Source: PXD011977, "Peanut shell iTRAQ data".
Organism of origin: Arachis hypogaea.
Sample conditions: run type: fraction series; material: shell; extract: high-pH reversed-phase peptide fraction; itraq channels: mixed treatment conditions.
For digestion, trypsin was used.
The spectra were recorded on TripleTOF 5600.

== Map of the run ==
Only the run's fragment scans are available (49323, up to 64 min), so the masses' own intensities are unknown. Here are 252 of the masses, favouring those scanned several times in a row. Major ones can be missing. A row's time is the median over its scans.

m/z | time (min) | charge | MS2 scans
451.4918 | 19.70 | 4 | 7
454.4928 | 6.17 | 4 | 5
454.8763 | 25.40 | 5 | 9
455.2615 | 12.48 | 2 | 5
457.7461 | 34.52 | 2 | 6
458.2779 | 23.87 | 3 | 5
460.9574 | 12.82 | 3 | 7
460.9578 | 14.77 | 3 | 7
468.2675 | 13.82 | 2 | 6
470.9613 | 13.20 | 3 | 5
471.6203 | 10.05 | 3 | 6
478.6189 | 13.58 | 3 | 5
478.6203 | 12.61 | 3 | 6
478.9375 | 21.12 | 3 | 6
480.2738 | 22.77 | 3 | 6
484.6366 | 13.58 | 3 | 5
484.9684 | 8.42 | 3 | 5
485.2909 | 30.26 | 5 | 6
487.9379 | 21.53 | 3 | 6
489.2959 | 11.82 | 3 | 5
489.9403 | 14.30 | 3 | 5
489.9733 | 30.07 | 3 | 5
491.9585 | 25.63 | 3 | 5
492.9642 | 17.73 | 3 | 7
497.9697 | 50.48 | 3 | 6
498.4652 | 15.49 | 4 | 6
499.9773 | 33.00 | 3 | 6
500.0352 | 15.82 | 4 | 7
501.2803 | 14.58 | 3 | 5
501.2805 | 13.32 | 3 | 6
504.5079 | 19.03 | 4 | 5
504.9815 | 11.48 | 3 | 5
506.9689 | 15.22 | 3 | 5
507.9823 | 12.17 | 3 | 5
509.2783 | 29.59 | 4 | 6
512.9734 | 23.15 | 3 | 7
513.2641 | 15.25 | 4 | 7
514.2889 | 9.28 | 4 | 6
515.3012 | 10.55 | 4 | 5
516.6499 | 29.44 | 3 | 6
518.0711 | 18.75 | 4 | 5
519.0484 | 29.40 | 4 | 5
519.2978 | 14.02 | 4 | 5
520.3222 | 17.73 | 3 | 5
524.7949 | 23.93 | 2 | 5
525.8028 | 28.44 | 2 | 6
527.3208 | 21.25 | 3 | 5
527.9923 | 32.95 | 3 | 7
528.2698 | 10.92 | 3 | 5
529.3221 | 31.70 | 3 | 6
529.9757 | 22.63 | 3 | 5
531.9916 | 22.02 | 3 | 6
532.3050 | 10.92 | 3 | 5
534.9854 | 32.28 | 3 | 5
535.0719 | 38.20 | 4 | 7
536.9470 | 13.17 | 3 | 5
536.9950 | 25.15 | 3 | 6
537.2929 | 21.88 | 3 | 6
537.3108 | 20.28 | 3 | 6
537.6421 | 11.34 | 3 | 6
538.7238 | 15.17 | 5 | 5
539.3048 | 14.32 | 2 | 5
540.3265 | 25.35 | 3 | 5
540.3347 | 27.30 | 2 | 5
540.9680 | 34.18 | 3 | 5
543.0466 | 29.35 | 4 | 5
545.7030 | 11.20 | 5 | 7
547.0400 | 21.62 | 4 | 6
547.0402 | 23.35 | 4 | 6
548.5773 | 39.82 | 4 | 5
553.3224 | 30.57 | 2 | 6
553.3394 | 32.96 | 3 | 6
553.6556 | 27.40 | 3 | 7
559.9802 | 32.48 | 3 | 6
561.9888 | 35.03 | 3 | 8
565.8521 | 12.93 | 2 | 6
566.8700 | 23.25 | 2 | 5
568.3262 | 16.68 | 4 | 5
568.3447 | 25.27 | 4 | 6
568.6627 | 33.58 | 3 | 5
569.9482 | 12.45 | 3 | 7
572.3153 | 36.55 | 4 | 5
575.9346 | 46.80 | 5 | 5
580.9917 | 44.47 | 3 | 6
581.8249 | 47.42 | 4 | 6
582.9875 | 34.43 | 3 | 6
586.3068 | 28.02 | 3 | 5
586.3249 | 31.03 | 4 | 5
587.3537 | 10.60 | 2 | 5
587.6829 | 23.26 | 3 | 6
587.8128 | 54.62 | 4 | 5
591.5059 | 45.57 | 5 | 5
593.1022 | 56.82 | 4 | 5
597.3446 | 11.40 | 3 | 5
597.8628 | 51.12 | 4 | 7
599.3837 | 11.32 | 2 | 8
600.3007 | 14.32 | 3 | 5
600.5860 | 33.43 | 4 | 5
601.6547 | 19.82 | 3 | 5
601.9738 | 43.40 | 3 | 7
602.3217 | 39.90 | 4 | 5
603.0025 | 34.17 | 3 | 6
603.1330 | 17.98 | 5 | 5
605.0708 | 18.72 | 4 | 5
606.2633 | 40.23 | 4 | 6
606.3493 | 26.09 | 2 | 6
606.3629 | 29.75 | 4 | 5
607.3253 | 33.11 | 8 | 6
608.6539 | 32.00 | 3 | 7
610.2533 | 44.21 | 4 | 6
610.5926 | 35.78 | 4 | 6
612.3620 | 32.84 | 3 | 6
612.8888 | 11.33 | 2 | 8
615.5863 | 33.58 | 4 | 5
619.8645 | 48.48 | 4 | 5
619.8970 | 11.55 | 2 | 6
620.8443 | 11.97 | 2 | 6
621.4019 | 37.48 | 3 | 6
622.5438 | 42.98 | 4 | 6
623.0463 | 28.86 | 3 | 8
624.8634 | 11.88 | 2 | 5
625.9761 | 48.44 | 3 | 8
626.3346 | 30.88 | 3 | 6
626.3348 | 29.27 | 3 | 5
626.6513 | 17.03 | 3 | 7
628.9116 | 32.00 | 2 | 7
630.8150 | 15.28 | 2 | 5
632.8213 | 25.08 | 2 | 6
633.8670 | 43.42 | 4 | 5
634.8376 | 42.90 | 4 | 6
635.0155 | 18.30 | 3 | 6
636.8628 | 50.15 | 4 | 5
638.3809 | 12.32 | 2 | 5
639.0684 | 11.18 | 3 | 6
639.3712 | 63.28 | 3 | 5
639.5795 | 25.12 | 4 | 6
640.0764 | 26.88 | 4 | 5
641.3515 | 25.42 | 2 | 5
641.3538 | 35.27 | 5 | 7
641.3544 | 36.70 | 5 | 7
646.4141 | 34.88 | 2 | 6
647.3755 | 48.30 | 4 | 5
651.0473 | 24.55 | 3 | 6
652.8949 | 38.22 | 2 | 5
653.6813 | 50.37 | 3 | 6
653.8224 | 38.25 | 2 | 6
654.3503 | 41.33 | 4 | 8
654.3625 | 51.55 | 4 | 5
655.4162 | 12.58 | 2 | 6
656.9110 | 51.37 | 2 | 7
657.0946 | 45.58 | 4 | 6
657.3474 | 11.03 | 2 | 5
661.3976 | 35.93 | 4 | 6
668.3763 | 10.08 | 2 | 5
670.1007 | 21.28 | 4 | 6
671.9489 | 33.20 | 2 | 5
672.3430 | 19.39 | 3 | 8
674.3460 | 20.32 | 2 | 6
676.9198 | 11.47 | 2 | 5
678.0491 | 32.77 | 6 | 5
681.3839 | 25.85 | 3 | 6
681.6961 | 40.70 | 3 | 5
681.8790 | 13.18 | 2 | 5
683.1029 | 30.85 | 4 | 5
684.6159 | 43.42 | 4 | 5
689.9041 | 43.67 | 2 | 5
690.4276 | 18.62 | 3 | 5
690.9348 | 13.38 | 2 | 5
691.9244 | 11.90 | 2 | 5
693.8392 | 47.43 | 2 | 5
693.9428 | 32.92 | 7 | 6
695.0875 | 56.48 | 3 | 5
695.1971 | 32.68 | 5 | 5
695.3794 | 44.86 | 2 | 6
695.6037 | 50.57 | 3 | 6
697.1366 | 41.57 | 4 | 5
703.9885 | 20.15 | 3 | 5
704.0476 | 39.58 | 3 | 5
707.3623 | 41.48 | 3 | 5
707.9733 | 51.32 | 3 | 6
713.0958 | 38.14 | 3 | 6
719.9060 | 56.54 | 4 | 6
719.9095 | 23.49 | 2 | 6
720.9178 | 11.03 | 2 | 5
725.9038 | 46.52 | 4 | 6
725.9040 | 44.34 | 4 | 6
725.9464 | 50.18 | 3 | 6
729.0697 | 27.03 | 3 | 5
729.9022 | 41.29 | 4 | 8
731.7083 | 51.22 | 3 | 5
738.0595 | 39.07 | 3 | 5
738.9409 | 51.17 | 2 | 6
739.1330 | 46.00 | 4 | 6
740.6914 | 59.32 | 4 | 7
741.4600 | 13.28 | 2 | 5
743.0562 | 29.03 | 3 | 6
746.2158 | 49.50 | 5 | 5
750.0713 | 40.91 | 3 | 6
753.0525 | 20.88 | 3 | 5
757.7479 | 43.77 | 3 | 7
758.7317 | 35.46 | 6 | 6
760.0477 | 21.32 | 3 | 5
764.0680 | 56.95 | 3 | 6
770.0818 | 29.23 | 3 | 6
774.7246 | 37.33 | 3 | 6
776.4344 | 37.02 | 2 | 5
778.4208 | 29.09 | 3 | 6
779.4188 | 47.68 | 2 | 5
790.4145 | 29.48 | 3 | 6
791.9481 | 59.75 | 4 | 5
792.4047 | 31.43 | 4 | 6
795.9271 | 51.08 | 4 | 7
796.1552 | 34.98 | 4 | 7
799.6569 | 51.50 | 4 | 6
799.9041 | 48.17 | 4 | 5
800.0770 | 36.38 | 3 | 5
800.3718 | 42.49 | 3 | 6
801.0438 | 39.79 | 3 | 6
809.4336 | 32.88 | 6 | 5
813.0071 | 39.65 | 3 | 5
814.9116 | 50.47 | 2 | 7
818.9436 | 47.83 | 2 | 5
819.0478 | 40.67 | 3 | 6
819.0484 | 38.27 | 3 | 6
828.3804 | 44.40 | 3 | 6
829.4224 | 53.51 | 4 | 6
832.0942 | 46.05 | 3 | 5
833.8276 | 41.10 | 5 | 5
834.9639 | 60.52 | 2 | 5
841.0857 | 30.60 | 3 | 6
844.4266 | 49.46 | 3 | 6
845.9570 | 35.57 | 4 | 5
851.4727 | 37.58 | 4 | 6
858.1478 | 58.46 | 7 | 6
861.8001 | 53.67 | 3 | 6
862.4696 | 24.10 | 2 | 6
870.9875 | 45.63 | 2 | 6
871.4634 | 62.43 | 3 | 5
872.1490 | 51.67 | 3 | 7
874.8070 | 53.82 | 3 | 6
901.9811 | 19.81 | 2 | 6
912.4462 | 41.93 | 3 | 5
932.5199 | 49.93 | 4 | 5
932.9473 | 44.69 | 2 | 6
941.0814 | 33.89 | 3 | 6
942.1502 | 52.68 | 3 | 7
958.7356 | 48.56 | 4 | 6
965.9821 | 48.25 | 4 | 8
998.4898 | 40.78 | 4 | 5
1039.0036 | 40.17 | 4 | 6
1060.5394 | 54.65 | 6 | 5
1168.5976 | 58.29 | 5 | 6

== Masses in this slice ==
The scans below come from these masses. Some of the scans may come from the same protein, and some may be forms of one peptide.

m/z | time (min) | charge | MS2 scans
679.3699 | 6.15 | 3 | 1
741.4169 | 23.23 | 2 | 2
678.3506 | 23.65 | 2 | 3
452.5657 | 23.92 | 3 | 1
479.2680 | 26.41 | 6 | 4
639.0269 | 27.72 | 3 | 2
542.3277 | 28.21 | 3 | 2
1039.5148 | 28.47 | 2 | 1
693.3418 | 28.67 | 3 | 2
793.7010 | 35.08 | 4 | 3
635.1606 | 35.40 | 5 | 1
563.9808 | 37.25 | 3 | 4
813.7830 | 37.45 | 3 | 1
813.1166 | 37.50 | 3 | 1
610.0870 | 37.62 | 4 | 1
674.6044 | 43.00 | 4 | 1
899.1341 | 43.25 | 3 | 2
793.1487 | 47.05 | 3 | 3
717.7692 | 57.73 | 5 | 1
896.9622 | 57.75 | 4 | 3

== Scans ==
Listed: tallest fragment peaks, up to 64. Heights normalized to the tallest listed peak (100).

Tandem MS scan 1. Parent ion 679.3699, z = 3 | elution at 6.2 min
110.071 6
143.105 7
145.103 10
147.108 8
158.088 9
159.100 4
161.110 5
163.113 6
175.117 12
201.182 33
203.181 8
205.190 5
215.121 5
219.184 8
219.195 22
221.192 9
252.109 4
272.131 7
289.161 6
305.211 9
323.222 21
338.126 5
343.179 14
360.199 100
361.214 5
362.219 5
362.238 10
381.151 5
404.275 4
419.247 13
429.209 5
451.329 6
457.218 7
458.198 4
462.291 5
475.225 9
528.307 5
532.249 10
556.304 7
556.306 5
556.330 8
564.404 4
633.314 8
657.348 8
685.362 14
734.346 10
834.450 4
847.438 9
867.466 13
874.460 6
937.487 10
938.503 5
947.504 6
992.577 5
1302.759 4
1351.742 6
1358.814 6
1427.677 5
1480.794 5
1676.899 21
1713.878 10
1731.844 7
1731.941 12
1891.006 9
ID: (itraq8)-GGHELSK(itraq8)STGNAGGR
P(correct): 90%
Assigned peaks: 360.199 (y4) | 1676.899 (b11) | 685.362 (b4) | 343.179 (b4++) | 867.466 (b6-H2O) | 419.247 (b2) | 175.117 (y1) | 362.238 (b1) | 305.211 (cleaved tag) | 158.088 (y1-NH3) | 272.131 (y3-NH3) | 457.218 (y5-NH3) | 289.161 (y3) | 110.071 (Imm-H) | 874.460 (b12++) | 1351.742 (y11) | 1480.794 (y12) | 528.307 (a3) | 556.306 (b3)

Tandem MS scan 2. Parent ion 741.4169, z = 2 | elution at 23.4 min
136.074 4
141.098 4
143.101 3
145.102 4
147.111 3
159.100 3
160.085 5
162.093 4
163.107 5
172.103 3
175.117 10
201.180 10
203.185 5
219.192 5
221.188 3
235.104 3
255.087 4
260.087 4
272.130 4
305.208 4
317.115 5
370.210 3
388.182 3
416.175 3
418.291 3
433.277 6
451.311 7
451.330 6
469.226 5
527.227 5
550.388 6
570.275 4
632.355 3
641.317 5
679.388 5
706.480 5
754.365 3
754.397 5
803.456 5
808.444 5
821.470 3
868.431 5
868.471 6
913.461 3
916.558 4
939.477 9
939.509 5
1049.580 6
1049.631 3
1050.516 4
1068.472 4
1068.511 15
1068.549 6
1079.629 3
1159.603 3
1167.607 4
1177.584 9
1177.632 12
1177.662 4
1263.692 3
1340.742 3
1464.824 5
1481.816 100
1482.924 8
ID: (itraq8)-QQLELYVER
P(correct): 90%
Assigned peaks: 433.277 (b1) | 1049.580 (y8) | 803.456 (b4) | 679.388 (y5) | 808.444 (y6) | 136.074 (Imm-Y) | 916.558 (b5) | 1079.629 (b6)

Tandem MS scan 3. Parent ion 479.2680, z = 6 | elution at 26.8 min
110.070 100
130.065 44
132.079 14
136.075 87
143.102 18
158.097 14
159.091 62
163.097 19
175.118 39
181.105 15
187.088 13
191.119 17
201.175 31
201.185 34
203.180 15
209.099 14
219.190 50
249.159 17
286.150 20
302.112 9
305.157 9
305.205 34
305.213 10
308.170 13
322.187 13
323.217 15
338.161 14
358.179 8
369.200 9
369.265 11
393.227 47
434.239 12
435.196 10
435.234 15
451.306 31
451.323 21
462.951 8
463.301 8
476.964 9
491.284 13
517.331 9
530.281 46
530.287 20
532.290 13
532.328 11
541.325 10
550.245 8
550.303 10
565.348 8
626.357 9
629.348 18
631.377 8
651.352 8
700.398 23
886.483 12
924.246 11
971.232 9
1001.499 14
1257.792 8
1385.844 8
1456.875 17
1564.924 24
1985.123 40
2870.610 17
ID: no reliable match

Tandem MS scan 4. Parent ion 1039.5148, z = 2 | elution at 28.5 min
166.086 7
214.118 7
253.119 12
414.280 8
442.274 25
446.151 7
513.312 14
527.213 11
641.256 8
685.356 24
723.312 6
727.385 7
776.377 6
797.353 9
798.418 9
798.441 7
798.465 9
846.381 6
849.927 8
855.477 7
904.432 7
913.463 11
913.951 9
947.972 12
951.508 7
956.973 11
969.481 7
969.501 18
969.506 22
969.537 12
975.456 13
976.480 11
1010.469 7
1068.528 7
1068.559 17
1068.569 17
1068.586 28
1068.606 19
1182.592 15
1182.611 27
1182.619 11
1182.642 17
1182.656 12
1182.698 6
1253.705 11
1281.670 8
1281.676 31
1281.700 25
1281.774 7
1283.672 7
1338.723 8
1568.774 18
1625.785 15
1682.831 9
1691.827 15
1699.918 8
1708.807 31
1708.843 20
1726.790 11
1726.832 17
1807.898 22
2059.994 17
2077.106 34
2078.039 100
ID: (itraq8)-HAGDLGNVNVGDDGTVSF
P(correct): 99%
Assigned peaks: 1708.807 (b15-H2O) | 1281.676 (b10) | 442.274 (b1) | 685.356 (b4) | 1807.898 (b16-H2O) | 969.506 (b7) | 1568.774 (b13) | 1068.569 (b8) | 1726.832 (b15) | 1625.785 (b14) | 513.312 (b2) | 253.119 (y2) | 947.972 (b17-H2O++) | 1182.619 (b9) | 956.973 (b17++) | 913.463 (b16++) | 414.280 (a1) | 1338.723 (b11) | 951.508 (b7-H2O) | 904.432 (b16-H2O++) | 855.477 (b6) | 798.441 (b5) | 166.086 (y1) | 776.377 (b13-NH3++)

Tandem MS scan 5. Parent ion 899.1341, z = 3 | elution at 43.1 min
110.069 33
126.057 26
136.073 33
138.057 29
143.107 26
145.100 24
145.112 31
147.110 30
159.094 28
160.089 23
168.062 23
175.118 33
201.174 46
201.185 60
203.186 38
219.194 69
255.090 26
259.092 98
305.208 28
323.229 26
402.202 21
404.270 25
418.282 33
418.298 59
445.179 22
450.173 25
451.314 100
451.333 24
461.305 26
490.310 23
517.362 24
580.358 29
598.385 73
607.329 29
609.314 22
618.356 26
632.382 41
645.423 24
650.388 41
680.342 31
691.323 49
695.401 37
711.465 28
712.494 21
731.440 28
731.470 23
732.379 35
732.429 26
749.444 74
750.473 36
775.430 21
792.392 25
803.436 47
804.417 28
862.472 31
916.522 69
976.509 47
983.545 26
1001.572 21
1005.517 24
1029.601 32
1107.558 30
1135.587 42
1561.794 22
ID: (itraq8)-LMTVPSDSSSSGSSGNWLFK(itraq8)
P(correct): 90%
Assigned peaks: 451.314 (y1) | 749.444 (b4) | 598.385 (y2) | 418.298 (b1) | 1135.587 (b8) | 650.388 (b3) | 632.382 (b3-H2O) | 159.094 (Imm-W) | 305.208 (cleaved tag) | 731.440 (b4-H2O) | 711.465 (y3) | 445.179 (SGNW internal)

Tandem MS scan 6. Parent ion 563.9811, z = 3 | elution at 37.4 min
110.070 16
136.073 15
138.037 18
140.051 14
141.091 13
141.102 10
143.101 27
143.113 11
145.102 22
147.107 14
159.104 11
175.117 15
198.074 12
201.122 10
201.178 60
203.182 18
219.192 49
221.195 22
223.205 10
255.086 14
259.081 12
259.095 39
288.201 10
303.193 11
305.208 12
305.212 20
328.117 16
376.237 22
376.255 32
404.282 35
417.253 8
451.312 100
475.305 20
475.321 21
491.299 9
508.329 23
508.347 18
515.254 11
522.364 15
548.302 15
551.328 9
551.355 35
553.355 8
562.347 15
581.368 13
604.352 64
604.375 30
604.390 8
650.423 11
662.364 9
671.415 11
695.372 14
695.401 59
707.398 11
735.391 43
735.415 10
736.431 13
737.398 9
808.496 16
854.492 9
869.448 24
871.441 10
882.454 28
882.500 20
ID: (itraq8)-AVEMFIDEK(itraq8)
P(correct): 99%
Assigned peaks: 451.312 (y1) | 604.352 (b3) | 735.391 (b4) | 882.454 (b5) | 376.237 (b1) | 475.321 (b2) | 562.347 (y2-H2O) | 695.372 (y3) | 305.208 (cleaved tag) | 707.398 (a4)

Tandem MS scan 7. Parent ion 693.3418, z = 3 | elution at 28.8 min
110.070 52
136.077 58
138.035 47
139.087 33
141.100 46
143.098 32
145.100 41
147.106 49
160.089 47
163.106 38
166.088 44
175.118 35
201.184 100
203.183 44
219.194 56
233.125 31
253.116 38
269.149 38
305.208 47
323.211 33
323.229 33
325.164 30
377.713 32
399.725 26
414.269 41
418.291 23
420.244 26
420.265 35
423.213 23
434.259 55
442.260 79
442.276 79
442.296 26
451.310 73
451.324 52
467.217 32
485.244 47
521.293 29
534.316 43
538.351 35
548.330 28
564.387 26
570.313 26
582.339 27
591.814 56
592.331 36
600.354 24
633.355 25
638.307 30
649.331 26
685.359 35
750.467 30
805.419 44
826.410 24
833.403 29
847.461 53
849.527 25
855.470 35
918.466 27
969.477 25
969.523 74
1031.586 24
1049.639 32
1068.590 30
Same neutral mass as scan 4, in a different charge state and at about the same time. Recurring here: scan 4's b1, b4, b6, b7, b8, y1 and y2.
ID: (itraq8)-HAGDLGNVNVGDDGTVSF
P(correct): 99%
Assigned peaks: 442.276 (b1) | 969.523 (b7) | 591.814 (b9++) | 110.070 (Imm-H) | 166.088 (y1) | 414.269 (a1) | 253.116 (y2) | 855.470 (b6) | 685.359 (b4) | 1068.590 (b8) | 399.725 (b5++)

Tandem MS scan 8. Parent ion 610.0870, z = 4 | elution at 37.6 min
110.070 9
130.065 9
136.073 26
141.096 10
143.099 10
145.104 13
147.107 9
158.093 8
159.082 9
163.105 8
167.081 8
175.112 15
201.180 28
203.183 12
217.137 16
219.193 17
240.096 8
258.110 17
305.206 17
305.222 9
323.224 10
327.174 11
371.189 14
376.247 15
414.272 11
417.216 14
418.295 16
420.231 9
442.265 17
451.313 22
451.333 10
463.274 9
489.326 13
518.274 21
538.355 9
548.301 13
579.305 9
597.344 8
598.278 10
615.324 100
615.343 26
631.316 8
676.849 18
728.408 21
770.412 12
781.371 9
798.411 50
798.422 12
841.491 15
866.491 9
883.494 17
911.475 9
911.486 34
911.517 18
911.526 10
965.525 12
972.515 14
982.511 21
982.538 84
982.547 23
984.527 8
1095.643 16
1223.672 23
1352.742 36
ID: (itraq8)-HAGNNLAIQEIMILPTGANR
P(correct): 99%
Assigned peaks: 615.324 (y6) | 982.538 (b7) | 798.411 (b5) | 1352.742 (b10) | 911.486 (b6) | 1223.672 (b9) | 728.408 (y7) | 518.274 (y5) | 258.110 (QE internal) | 442.265 (b1) | 841.491 (y8) | 417.216 (y4) | 371.189 (IQE internal) | 972.515 (y9) | 965.525 (b7-NH3) | 414.272 (a1) | 110.070 (Imm-H) | 158.093 (y1-NH3) | 240.096 (QE-H2O internal)

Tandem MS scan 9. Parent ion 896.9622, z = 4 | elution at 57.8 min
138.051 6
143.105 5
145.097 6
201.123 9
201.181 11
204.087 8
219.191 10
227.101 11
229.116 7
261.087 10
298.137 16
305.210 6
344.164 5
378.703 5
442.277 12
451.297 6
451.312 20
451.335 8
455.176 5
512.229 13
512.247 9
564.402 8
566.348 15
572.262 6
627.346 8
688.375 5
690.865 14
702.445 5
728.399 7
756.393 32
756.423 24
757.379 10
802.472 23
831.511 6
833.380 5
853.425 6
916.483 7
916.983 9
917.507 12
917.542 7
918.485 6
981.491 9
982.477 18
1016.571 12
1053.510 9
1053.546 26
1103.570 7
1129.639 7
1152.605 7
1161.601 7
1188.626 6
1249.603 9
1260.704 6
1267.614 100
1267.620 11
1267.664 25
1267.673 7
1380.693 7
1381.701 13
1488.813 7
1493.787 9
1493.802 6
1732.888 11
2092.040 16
ID: (itraq8)-HNAEPEAVDLLMEVEDLDMLVDHVDK(itraq8)
P(correct): 99%
Assigned peaks: 756.393 (b4) | 802.472 (y4) | 451.312 (y1) | 982.477 (b6) | 2092.040 (y15) | 566.348 (y2) | 690.865 (b10++) | 442.277 (b1) | 1016.571 (y6) | 917.507 (y5) | 1267.620 (b9) | 1732.888 (y12) | 916.983 (y13++ isotope) | 1493.787 (b11) | 1053.510 (b7) | 1249.603 (b9-H2O) | 627.346 (b3) | 1152.605 (b8) | 916.483 (y13++) | 1380.693 (b10) | 1488.813 (y10) | 728.399 (a4) | 1129.639 (y7) | 1260.704 (y8) | 378.703 (b4++) | 688.375 (y9++)

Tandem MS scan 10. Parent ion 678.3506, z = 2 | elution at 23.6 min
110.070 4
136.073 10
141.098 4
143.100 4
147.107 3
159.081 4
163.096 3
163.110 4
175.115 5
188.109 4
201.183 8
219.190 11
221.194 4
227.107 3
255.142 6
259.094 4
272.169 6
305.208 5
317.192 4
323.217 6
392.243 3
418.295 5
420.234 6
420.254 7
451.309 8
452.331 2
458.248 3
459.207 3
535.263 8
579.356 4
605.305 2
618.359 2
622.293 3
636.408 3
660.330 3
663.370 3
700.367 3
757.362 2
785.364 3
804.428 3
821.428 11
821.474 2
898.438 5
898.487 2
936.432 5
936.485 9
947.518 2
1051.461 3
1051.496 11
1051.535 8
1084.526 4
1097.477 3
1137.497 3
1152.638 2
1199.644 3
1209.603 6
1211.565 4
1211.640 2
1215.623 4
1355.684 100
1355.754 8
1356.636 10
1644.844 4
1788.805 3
ID: (itraq8)-DDSYLWPR
P(correct): 99%
Assigned peaks: 1355.684 (prec) | 821.428 (y6) | 136.073 (Imm-Y) | 535.263 (b2) | 272.169 (y2) | 255.142 (y2-NH3) | 420.234 (b1) | 898.438 (b5) | 305.208 (cleaved tag) | 936.432 (y7) | 175.115 (y1) | 1084.526 (b6) | 622.293 (b3) | 785.364 (b4) | 458.248 (y3) | 392.243 (a1) | 757.362 (a4)

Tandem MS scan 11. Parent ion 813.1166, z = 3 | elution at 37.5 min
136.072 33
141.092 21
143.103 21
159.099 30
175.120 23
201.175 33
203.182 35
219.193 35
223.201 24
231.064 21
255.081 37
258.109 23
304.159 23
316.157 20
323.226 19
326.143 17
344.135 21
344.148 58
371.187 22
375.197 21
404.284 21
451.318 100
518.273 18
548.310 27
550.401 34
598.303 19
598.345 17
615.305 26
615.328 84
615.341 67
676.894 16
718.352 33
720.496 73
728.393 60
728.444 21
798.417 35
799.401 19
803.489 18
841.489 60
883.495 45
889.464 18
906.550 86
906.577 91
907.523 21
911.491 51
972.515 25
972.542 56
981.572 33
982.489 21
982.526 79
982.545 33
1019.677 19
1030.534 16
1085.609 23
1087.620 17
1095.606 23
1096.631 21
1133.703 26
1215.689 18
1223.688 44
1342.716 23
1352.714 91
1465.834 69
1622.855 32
The same neutral mass as scan 8, at another charge and at about the same time. Shared peaks include that scan's b6, b7, b9, b10, y5, y6, y7 and y8.
ID: (itraq8)-HAGNNLAIQEIMILPTGANR
P(correct): 99%
Assigned peaks: 1352.714 (b10) | 615.328 (y6) | 1465.834 (b11) | 728.393 (y7) | 841.489 (y8) | 972.542 (y9) | 911.491 (b6) | 1223.688 (b9) | 798.417 (b5) | 982.545 (b7) | 548.310 (b8++) | 175.120 (y1) | 1095.606 (b8) | 1342.716 (y12) | 1085.609 (y10) | 598.303 (y6-NH3) | 518.273 (y5)

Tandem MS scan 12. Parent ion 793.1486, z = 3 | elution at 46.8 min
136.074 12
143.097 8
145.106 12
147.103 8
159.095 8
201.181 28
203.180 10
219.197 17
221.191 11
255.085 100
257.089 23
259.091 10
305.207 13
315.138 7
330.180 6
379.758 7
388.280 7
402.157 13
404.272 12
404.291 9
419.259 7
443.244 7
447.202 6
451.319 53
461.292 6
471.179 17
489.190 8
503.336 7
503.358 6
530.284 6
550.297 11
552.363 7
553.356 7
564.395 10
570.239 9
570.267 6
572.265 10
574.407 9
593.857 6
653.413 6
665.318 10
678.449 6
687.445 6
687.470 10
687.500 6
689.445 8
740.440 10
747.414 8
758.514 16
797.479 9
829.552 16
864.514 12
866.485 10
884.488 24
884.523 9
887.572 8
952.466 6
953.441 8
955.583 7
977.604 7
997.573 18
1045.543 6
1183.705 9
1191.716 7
ID: (itraq8)-VVALAAGSNVTLLADQVK(itraq8)
P(correct): 99%
Assigned peaks: 451.319 (y1) | 829.552 (b6) | 758.514 (b5) | 864.514 (y5) | 687.470 (b4) | 404.291 (b1) | 955.583 (b8-H2O) | 977.604 (y6) | 1191.716 (y8) | 503.358 (b2) | 678.449 (y3)

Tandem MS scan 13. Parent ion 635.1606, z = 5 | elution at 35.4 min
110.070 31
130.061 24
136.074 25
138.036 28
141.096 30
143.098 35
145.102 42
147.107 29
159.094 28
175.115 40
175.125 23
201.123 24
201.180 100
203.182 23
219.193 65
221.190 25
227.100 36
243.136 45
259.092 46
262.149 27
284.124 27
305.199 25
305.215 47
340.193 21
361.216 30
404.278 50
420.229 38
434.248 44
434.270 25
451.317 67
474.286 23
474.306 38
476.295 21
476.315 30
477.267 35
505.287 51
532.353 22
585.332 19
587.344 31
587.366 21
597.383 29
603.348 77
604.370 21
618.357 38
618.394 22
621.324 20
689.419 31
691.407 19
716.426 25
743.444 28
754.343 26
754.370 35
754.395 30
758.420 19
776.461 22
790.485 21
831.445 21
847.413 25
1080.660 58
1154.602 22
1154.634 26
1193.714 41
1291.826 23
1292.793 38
ID: (itraq8)-EALASVEEK(itraq8)PEIIPGEQGVIEVAR
P(correct): 90%
Assigned peaks: 505.287 (b2) | 434.248 (b1) | 175.115 (y1) | 618.357 (b3) | 689.419 (b4) | 587.344 (y5) | 743.444 (y7) | 776.461 (b5) | 1154.602 (y11) | 758.420 (b5-H2O)

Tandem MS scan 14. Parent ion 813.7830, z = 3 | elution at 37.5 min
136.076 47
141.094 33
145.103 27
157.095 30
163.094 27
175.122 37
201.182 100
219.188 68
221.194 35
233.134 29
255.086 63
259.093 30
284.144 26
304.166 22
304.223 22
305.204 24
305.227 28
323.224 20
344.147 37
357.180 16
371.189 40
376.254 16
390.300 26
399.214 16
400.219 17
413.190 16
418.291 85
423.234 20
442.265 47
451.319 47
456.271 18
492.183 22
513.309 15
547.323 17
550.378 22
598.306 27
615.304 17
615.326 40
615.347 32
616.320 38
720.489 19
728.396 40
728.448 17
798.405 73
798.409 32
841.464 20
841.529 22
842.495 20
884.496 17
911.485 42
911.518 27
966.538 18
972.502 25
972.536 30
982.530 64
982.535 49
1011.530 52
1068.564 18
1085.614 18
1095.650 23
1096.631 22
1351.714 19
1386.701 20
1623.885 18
ID: (itraq8)-HAGNNLAIQEIMILPTGANR selected as M+2
P(correct): 98%
Assigned peaks: 982.535 (b7) | 442.265 (b1) | 911.485 (b6) | 615.326 (y6) | 728.396 (y7) | 175.122 (y1) | 798.409 (b5) | 972.536 (y9) | 598.306 (y6-NH3) | 1085.614 (y10) | 513.309 (b2)

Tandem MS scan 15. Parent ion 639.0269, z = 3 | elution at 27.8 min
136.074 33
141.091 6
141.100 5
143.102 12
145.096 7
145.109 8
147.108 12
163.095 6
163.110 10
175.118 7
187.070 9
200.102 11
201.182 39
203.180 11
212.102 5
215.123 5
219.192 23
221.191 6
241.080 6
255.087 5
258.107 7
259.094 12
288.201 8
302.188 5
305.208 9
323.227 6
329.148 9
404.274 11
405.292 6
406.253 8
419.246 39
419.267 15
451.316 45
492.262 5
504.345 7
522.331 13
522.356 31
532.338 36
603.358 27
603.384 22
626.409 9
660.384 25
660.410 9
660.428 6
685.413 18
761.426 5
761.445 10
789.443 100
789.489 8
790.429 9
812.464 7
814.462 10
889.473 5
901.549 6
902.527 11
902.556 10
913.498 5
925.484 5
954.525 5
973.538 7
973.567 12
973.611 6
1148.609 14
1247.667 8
ID: (itraq8)-NLAGEIAQEYAK(itraq8)
P(correct): 99%
Assigned peaks: 789.443 (b5) | 451.316 (y1) | 532.338 (b2) | 136.074 (Imm-Y) | 522.356 (y2) | 603.384 (b3) | 685.413 (y3) | 973.567 (b7) | 902.527 (b6) | 761.445 (a5) | 814.462 (y4) | 660.410 (b4) | 329.148 (AQE internal) | 258.107 (AGE internal) | 504.345 (a2) | 925.484 (y5-NH3)

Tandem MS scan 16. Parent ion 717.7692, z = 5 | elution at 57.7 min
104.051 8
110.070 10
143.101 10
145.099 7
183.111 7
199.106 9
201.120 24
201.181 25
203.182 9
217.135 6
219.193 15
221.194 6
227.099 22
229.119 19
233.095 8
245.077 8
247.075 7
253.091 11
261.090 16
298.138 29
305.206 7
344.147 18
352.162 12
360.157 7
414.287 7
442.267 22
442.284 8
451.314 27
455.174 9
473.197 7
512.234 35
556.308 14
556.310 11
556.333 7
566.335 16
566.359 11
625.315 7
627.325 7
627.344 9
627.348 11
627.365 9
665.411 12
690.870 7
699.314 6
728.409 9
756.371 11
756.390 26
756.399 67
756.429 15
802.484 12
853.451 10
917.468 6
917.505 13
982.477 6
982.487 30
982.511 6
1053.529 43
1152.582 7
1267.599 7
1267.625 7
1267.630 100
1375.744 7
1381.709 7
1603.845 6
The same neutral mass as scan 9, in a different charge state and at about the same time. Shared peaks include that scan's b7, b8, b9, b10++, y1, y2, y4 and y5.
ID: (itraq8)-HNAEPEAVDLLMEVEDLDMLVDHVDK(itraq8)
P(correct): 99%
Assigned peaks: 1053.529 (b7) | 512.234 (PEAVD internal) | 982.487 (b6) | 298.138 (AEP internal) | 451.314 (y1) | 756.390 (b4) | 442.267 (b1) | 344.147 (VED internal) | 566.335 (y2) | 917.505 (y5) | 352.162 (VDH internal) | 665.411 (y3) | 802.484 (y4) | 627.348 (b3) | 556.310 (b2) | 853.451 (b5) | 110.070 (Imm-H) | 104.051 (Imm-M) | 690.870 (b10++) | 556.333 (y7-H2O++) | 1152.582 (b8) | 1375.744 (y9) | 360.157 (MEV internal) | 1267.625 (b9) | 625.315 (b9-H2O++) | 1603.845 (y11)

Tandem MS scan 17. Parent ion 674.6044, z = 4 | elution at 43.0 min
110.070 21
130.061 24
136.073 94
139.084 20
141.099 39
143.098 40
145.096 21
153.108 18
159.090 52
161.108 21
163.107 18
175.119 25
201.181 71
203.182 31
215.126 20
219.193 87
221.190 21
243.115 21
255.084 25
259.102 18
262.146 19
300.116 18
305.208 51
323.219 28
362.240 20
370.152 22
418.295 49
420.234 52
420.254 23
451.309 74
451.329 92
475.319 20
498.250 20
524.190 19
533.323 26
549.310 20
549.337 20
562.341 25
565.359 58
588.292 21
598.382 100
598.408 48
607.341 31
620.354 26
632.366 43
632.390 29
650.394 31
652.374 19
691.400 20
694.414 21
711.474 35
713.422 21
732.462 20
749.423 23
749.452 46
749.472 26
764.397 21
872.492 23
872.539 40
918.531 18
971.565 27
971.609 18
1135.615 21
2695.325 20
Same neutral mass as scan 5, at another charge and at about the same time. Shared peaks include scan 5's b1, b3, b4, y2 and y3.
ID: (itraq8)-LMTVPSDSSSSGSSGNWLFK(itraq8)
P(correct): 90%
Assigned peaks: 598.382 (y2) | 159.090 (Imm-W) | 418.295 (b1) | 749.452 (b4) | 632.366 (b3-H2O) | 711.474 (y3) | 650.394 (b3) | 1135.615 (b8) | 549.337 (b2)

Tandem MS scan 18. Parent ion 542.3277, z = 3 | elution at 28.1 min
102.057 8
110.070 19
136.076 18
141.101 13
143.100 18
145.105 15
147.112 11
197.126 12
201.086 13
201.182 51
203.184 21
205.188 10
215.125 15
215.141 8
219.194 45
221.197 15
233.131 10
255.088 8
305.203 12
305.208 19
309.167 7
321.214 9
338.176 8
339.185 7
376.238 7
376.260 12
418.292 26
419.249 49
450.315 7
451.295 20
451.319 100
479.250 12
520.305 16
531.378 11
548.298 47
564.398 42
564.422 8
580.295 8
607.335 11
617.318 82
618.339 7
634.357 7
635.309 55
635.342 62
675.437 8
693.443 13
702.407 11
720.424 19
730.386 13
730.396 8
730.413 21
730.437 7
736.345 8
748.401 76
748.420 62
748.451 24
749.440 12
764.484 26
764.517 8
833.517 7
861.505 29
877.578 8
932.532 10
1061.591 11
ID: (itraq8)-NESLIAELK(itraq8)
P(correct): 99%
Assigned peaks: 451.319 (y1) | 617.318 (b3-H2O) | 748.420 (b4) | 635.342 (b3) | 419.249 (b1) | 548.298 (b2) | 564.398 (y2) | 861.505 (b5) | 764.484 (y4) | 720.424 (a4) | 520.305 (a2) | 201.086 (AE internal) | 693.443 (y3) | 1061.591 (b7) | 607.335 (a3) | 932.532 (b6) | 675.437 (y3-H2O) | 877.578 (y5) | 102.057 (Imm-E) | 730.396 (b4-H2O)

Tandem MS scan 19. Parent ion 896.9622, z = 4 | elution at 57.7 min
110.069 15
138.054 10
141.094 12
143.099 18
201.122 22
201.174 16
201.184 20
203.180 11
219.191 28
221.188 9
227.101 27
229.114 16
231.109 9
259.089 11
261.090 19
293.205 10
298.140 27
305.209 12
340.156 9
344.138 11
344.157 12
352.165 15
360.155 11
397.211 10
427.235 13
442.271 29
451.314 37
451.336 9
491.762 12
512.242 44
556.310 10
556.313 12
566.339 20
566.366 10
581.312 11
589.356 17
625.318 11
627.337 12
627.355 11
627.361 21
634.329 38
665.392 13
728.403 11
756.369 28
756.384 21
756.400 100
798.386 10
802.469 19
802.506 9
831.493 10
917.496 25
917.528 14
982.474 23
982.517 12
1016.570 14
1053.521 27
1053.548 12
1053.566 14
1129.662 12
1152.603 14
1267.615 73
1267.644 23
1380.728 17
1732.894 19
Same precursor as scan 9 and at about the same time. Recurring here: that scan's b9, y1, y2, y4, y5, y6, y7 and y12.
ID: (itraq8)-HNAEPEAVDLLMEVEDLDMLVDHVDK(itraq8)
P(correct): 99%
Assigned peaks: 756.400 (b4) | 1267.615 (b9) | 451.314 (y1) | 442.271 (b1) | 298.140 (AEP internal) | 1053.521 (b7) | 227.101 (EP internal) | 917.496 (y5) | 982.474 (b6) | 566.339 (y2) | 261.090 (ME internal) | 802.469 (y4) | 1732.894 (y12) | 1380.728 (b10) | 110.069 (Imm-H) | 1016.570 (y6) | 1152.603 (b8) | 427.235 (b5++) | 556.313 (b2) | 1129.662 (y7) | 625.318 (b9-H2O++) | 627.355 (b3) | 728.403 (a4) | 397.211 (PEAV internal)

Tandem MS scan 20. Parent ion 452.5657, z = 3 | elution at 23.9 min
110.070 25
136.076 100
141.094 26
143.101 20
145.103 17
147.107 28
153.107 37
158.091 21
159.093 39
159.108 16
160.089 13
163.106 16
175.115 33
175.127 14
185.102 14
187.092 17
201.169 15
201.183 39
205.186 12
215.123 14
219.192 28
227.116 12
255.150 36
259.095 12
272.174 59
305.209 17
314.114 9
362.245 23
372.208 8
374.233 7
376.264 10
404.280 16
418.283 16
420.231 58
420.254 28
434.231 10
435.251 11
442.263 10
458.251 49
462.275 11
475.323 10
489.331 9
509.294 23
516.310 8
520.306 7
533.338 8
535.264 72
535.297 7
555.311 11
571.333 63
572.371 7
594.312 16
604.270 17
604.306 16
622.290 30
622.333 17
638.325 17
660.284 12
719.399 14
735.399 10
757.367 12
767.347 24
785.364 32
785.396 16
The same neutral mass as scan 10, in a different charge state and at about the same time. Recurring here: scan 10's b2, b3, b4, y2 and y3.
ID: (itraq8)-DDSYLWPR
P(correct): 99%
Assigned peaks: 136.076 (Imm-Y) | 535.264 (b2) | 571.333 (y4) | 272.174 (y2) | 458.251 (y3) | 159.093 (Imm-W) | 255.150 (y2-NH3) | 785.364 (b4) | 622.290 (b3) | 767.347 (b4-H2O) | 158.091 (y1-NH3) | 305.209 (cleaved tag) | 594.312 (a3) | 757.367 (a4)

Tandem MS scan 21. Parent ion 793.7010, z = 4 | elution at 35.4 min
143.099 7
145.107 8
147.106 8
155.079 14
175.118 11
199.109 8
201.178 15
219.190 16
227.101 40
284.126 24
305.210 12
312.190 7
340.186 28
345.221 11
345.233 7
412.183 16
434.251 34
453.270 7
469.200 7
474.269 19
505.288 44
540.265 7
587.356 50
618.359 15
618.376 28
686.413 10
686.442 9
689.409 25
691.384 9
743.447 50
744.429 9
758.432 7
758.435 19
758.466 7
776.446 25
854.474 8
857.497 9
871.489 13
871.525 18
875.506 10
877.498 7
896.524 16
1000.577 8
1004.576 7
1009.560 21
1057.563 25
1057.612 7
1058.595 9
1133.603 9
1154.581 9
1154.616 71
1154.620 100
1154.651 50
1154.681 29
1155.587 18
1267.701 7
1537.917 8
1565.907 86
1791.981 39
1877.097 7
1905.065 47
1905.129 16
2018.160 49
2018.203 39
Same neutral mass as scan 13, at another charge and at about the same time. Recurring here: that scan's b1, b2, b4, b5, y1, y5, y7 and y11.
ID: (itraq8)-EALASVEEK(itraq8)PEIIPGEQGVIEVAR
P(correct): 99%
Assigned peaks: 1565.907 (b9) | 1154.616 (y11) | 587.356 (y5) | 743.447 (y7) | 2018.160 (b13) | 1905.065 (b12) | 505.288 (b2) | 227.101 (PE internal) | 1791.981 (b11) | 434.251 (b1) | 340.186 (PEI internal) | 618.376 (b3) | 689.409 (b4) | 776.446 (b5) | 1057.563 (y10) | 284.126 (PGE internal) | 474.269 (y4) | 758.435 (b5-H2O) | 412.183 (PGEQ internal) | 155.079 (PG internal) | 871.489 (y8) | 305.210 (cleaved tag) | 345.221 (y3) | 175.118 (y1) | 686.413 (y6) | 875.506 (b6) | 857.497 (b6-H2O) | 1133.603 (b8) | 1000.577 (b13-H2O++) | 854.474 (y8-NH3) | 199.109 (PE-CO internal) | 1004.576 (b7) | 453.270 (PEII internal) | 1267.701 (y12)

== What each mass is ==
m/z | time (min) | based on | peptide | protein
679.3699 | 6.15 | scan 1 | (itraq8)-GGHELSK(itraq8)STGNAGGR | Superoxide dismutase [Cu-Zn] (Q1HDS7)
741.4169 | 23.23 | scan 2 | (itraq8)-QQLELYVER | 26S proteasome non-ATPase regulatory subunit 2 homolog (A0A445E060)
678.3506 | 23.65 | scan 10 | (itraq8)-DDSYLWPR | Mitogen-activated protein kinase (A0A444ZRX3)
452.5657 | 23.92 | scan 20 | (itraq8)-DDSYLWPR | Mitogen-activated protein kinase (A0A444ZRX3)
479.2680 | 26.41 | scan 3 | unknown | -
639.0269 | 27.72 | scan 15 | (itraq8)-NLAGEIAQEYAK(itraq8) | 26S proteasome non-ATPase regulatory subunit 2 homolog (A0A445E060)
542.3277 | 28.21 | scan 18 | (itraq8)-NESLIAELK(itraq8) | 1-deoxy-D-xylulose-5-phosphate reductoisomerase (A0A445AUD5)
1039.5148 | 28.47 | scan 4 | (itraq8)-HAGDLGNVNVGDDGTVSF | Superoxide dismutase [Cu-Zn] (Q1HDS7)
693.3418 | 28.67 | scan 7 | (itraq8)-HAGDLGNVNVGDDGTVSF | Superoxide dismutase [Cu-Zn] (Q1HDS7)
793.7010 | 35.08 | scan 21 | (itraq8)-EALASVEEK(itraq8)PEIIPGEQGVIEVAR | 1-deoxy-D-xylulose-5-phosphate reductoisomerase (A0A445AUD5)
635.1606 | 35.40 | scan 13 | (itraq8)-EALASVEEK(itraq8)PEIIPGEQGVIEVAR | 1-deoxy-D-xylulose-5-phosphate reductoisomerase (A0A445AUD5)
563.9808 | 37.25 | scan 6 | (itraq8)-AVEMFIDEK(itraq8) | 1-deoxy-D-xylulose-5-phosphate reductoisomerase (A0A445AUD5)
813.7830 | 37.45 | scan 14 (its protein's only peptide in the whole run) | (itraq8)-HAGNNLAIQEIMILPTGANR selected as M+2 | phosphopyruvate hydratase (A0A445C2U0) (rests on one peptide)
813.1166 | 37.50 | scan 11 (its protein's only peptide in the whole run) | (itraq8)-HAGNNLAIQEIMILPTGANR | phosphopyruvate hydratase (A0A445C2U0) (rests on one peptide)
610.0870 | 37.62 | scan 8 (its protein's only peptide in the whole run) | (itraq8)-HAGNNLAIQEIMILPTGANR | phosphopyruvate hydratase (A0A445C2U0) (rests on one peptide)
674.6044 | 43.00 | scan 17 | (itraq8)-LMTVPSDSSSSGSSGNWLFK(itraq8) | 26S proteasome non-ATPase regulatory subunit 2 homolog (A0A445E060)
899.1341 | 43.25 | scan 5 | (itraq8)-LMTVPSDSSSSGSSGNWLFK(itraq8) | 26S proteasome non-ATPase regulatory subunit 2 homolog (A0A445E060)
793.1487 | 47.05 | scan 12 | (itraq8)-VVALAAGSNVTLLADQVK(itraq8) | 1-deoxy-D-xylulose-5-phosphate reductoisomerase (A0A445AUD5)
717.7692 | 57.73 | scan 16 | (itraq8)-HNAEPEAVDLLMEVEDLDMLVDHVDK(itraq8) | 26S proteasome non-ATPase regulatory subunit 2 homolog (A0A445E060)
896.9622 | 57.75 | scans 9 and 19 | (itraq8)-HNAEPEAVDLLMEVEDLDMLVDHVDK(itraq8) | 26S proteasome non-ATPase regulatory subunit 2 homolog (A0A445E060)

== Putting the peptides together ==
- Scans 1, 4 and 7: 2 peptides of Superoxide dismutase [Cu-Zn] (Ahy_B06g081134, Q1HDS7). These scans cover residues 79-96 and 128-142 of its 152 residues.
- Scans 2, 5, 9, 15, 16, 17 and 19: 4 peptides of 26S proteasome non-ATPase regulatory subunit 2 homolog (Ahy_A03g015199, A0A445E060). These scans cover residues 45-53, 154-165, 190-215 and 385-404 of its 889 residues.
- Scans 6, 12, 13, 18 and 21: 4 peptides of 1-deoxy-D-xylulose-5-phosphate reductoisomerase (Ahy_B01g054838, A0A445AUD5). These scans cover residues 105-122, 133-165 and 410-418 of its 473 residues.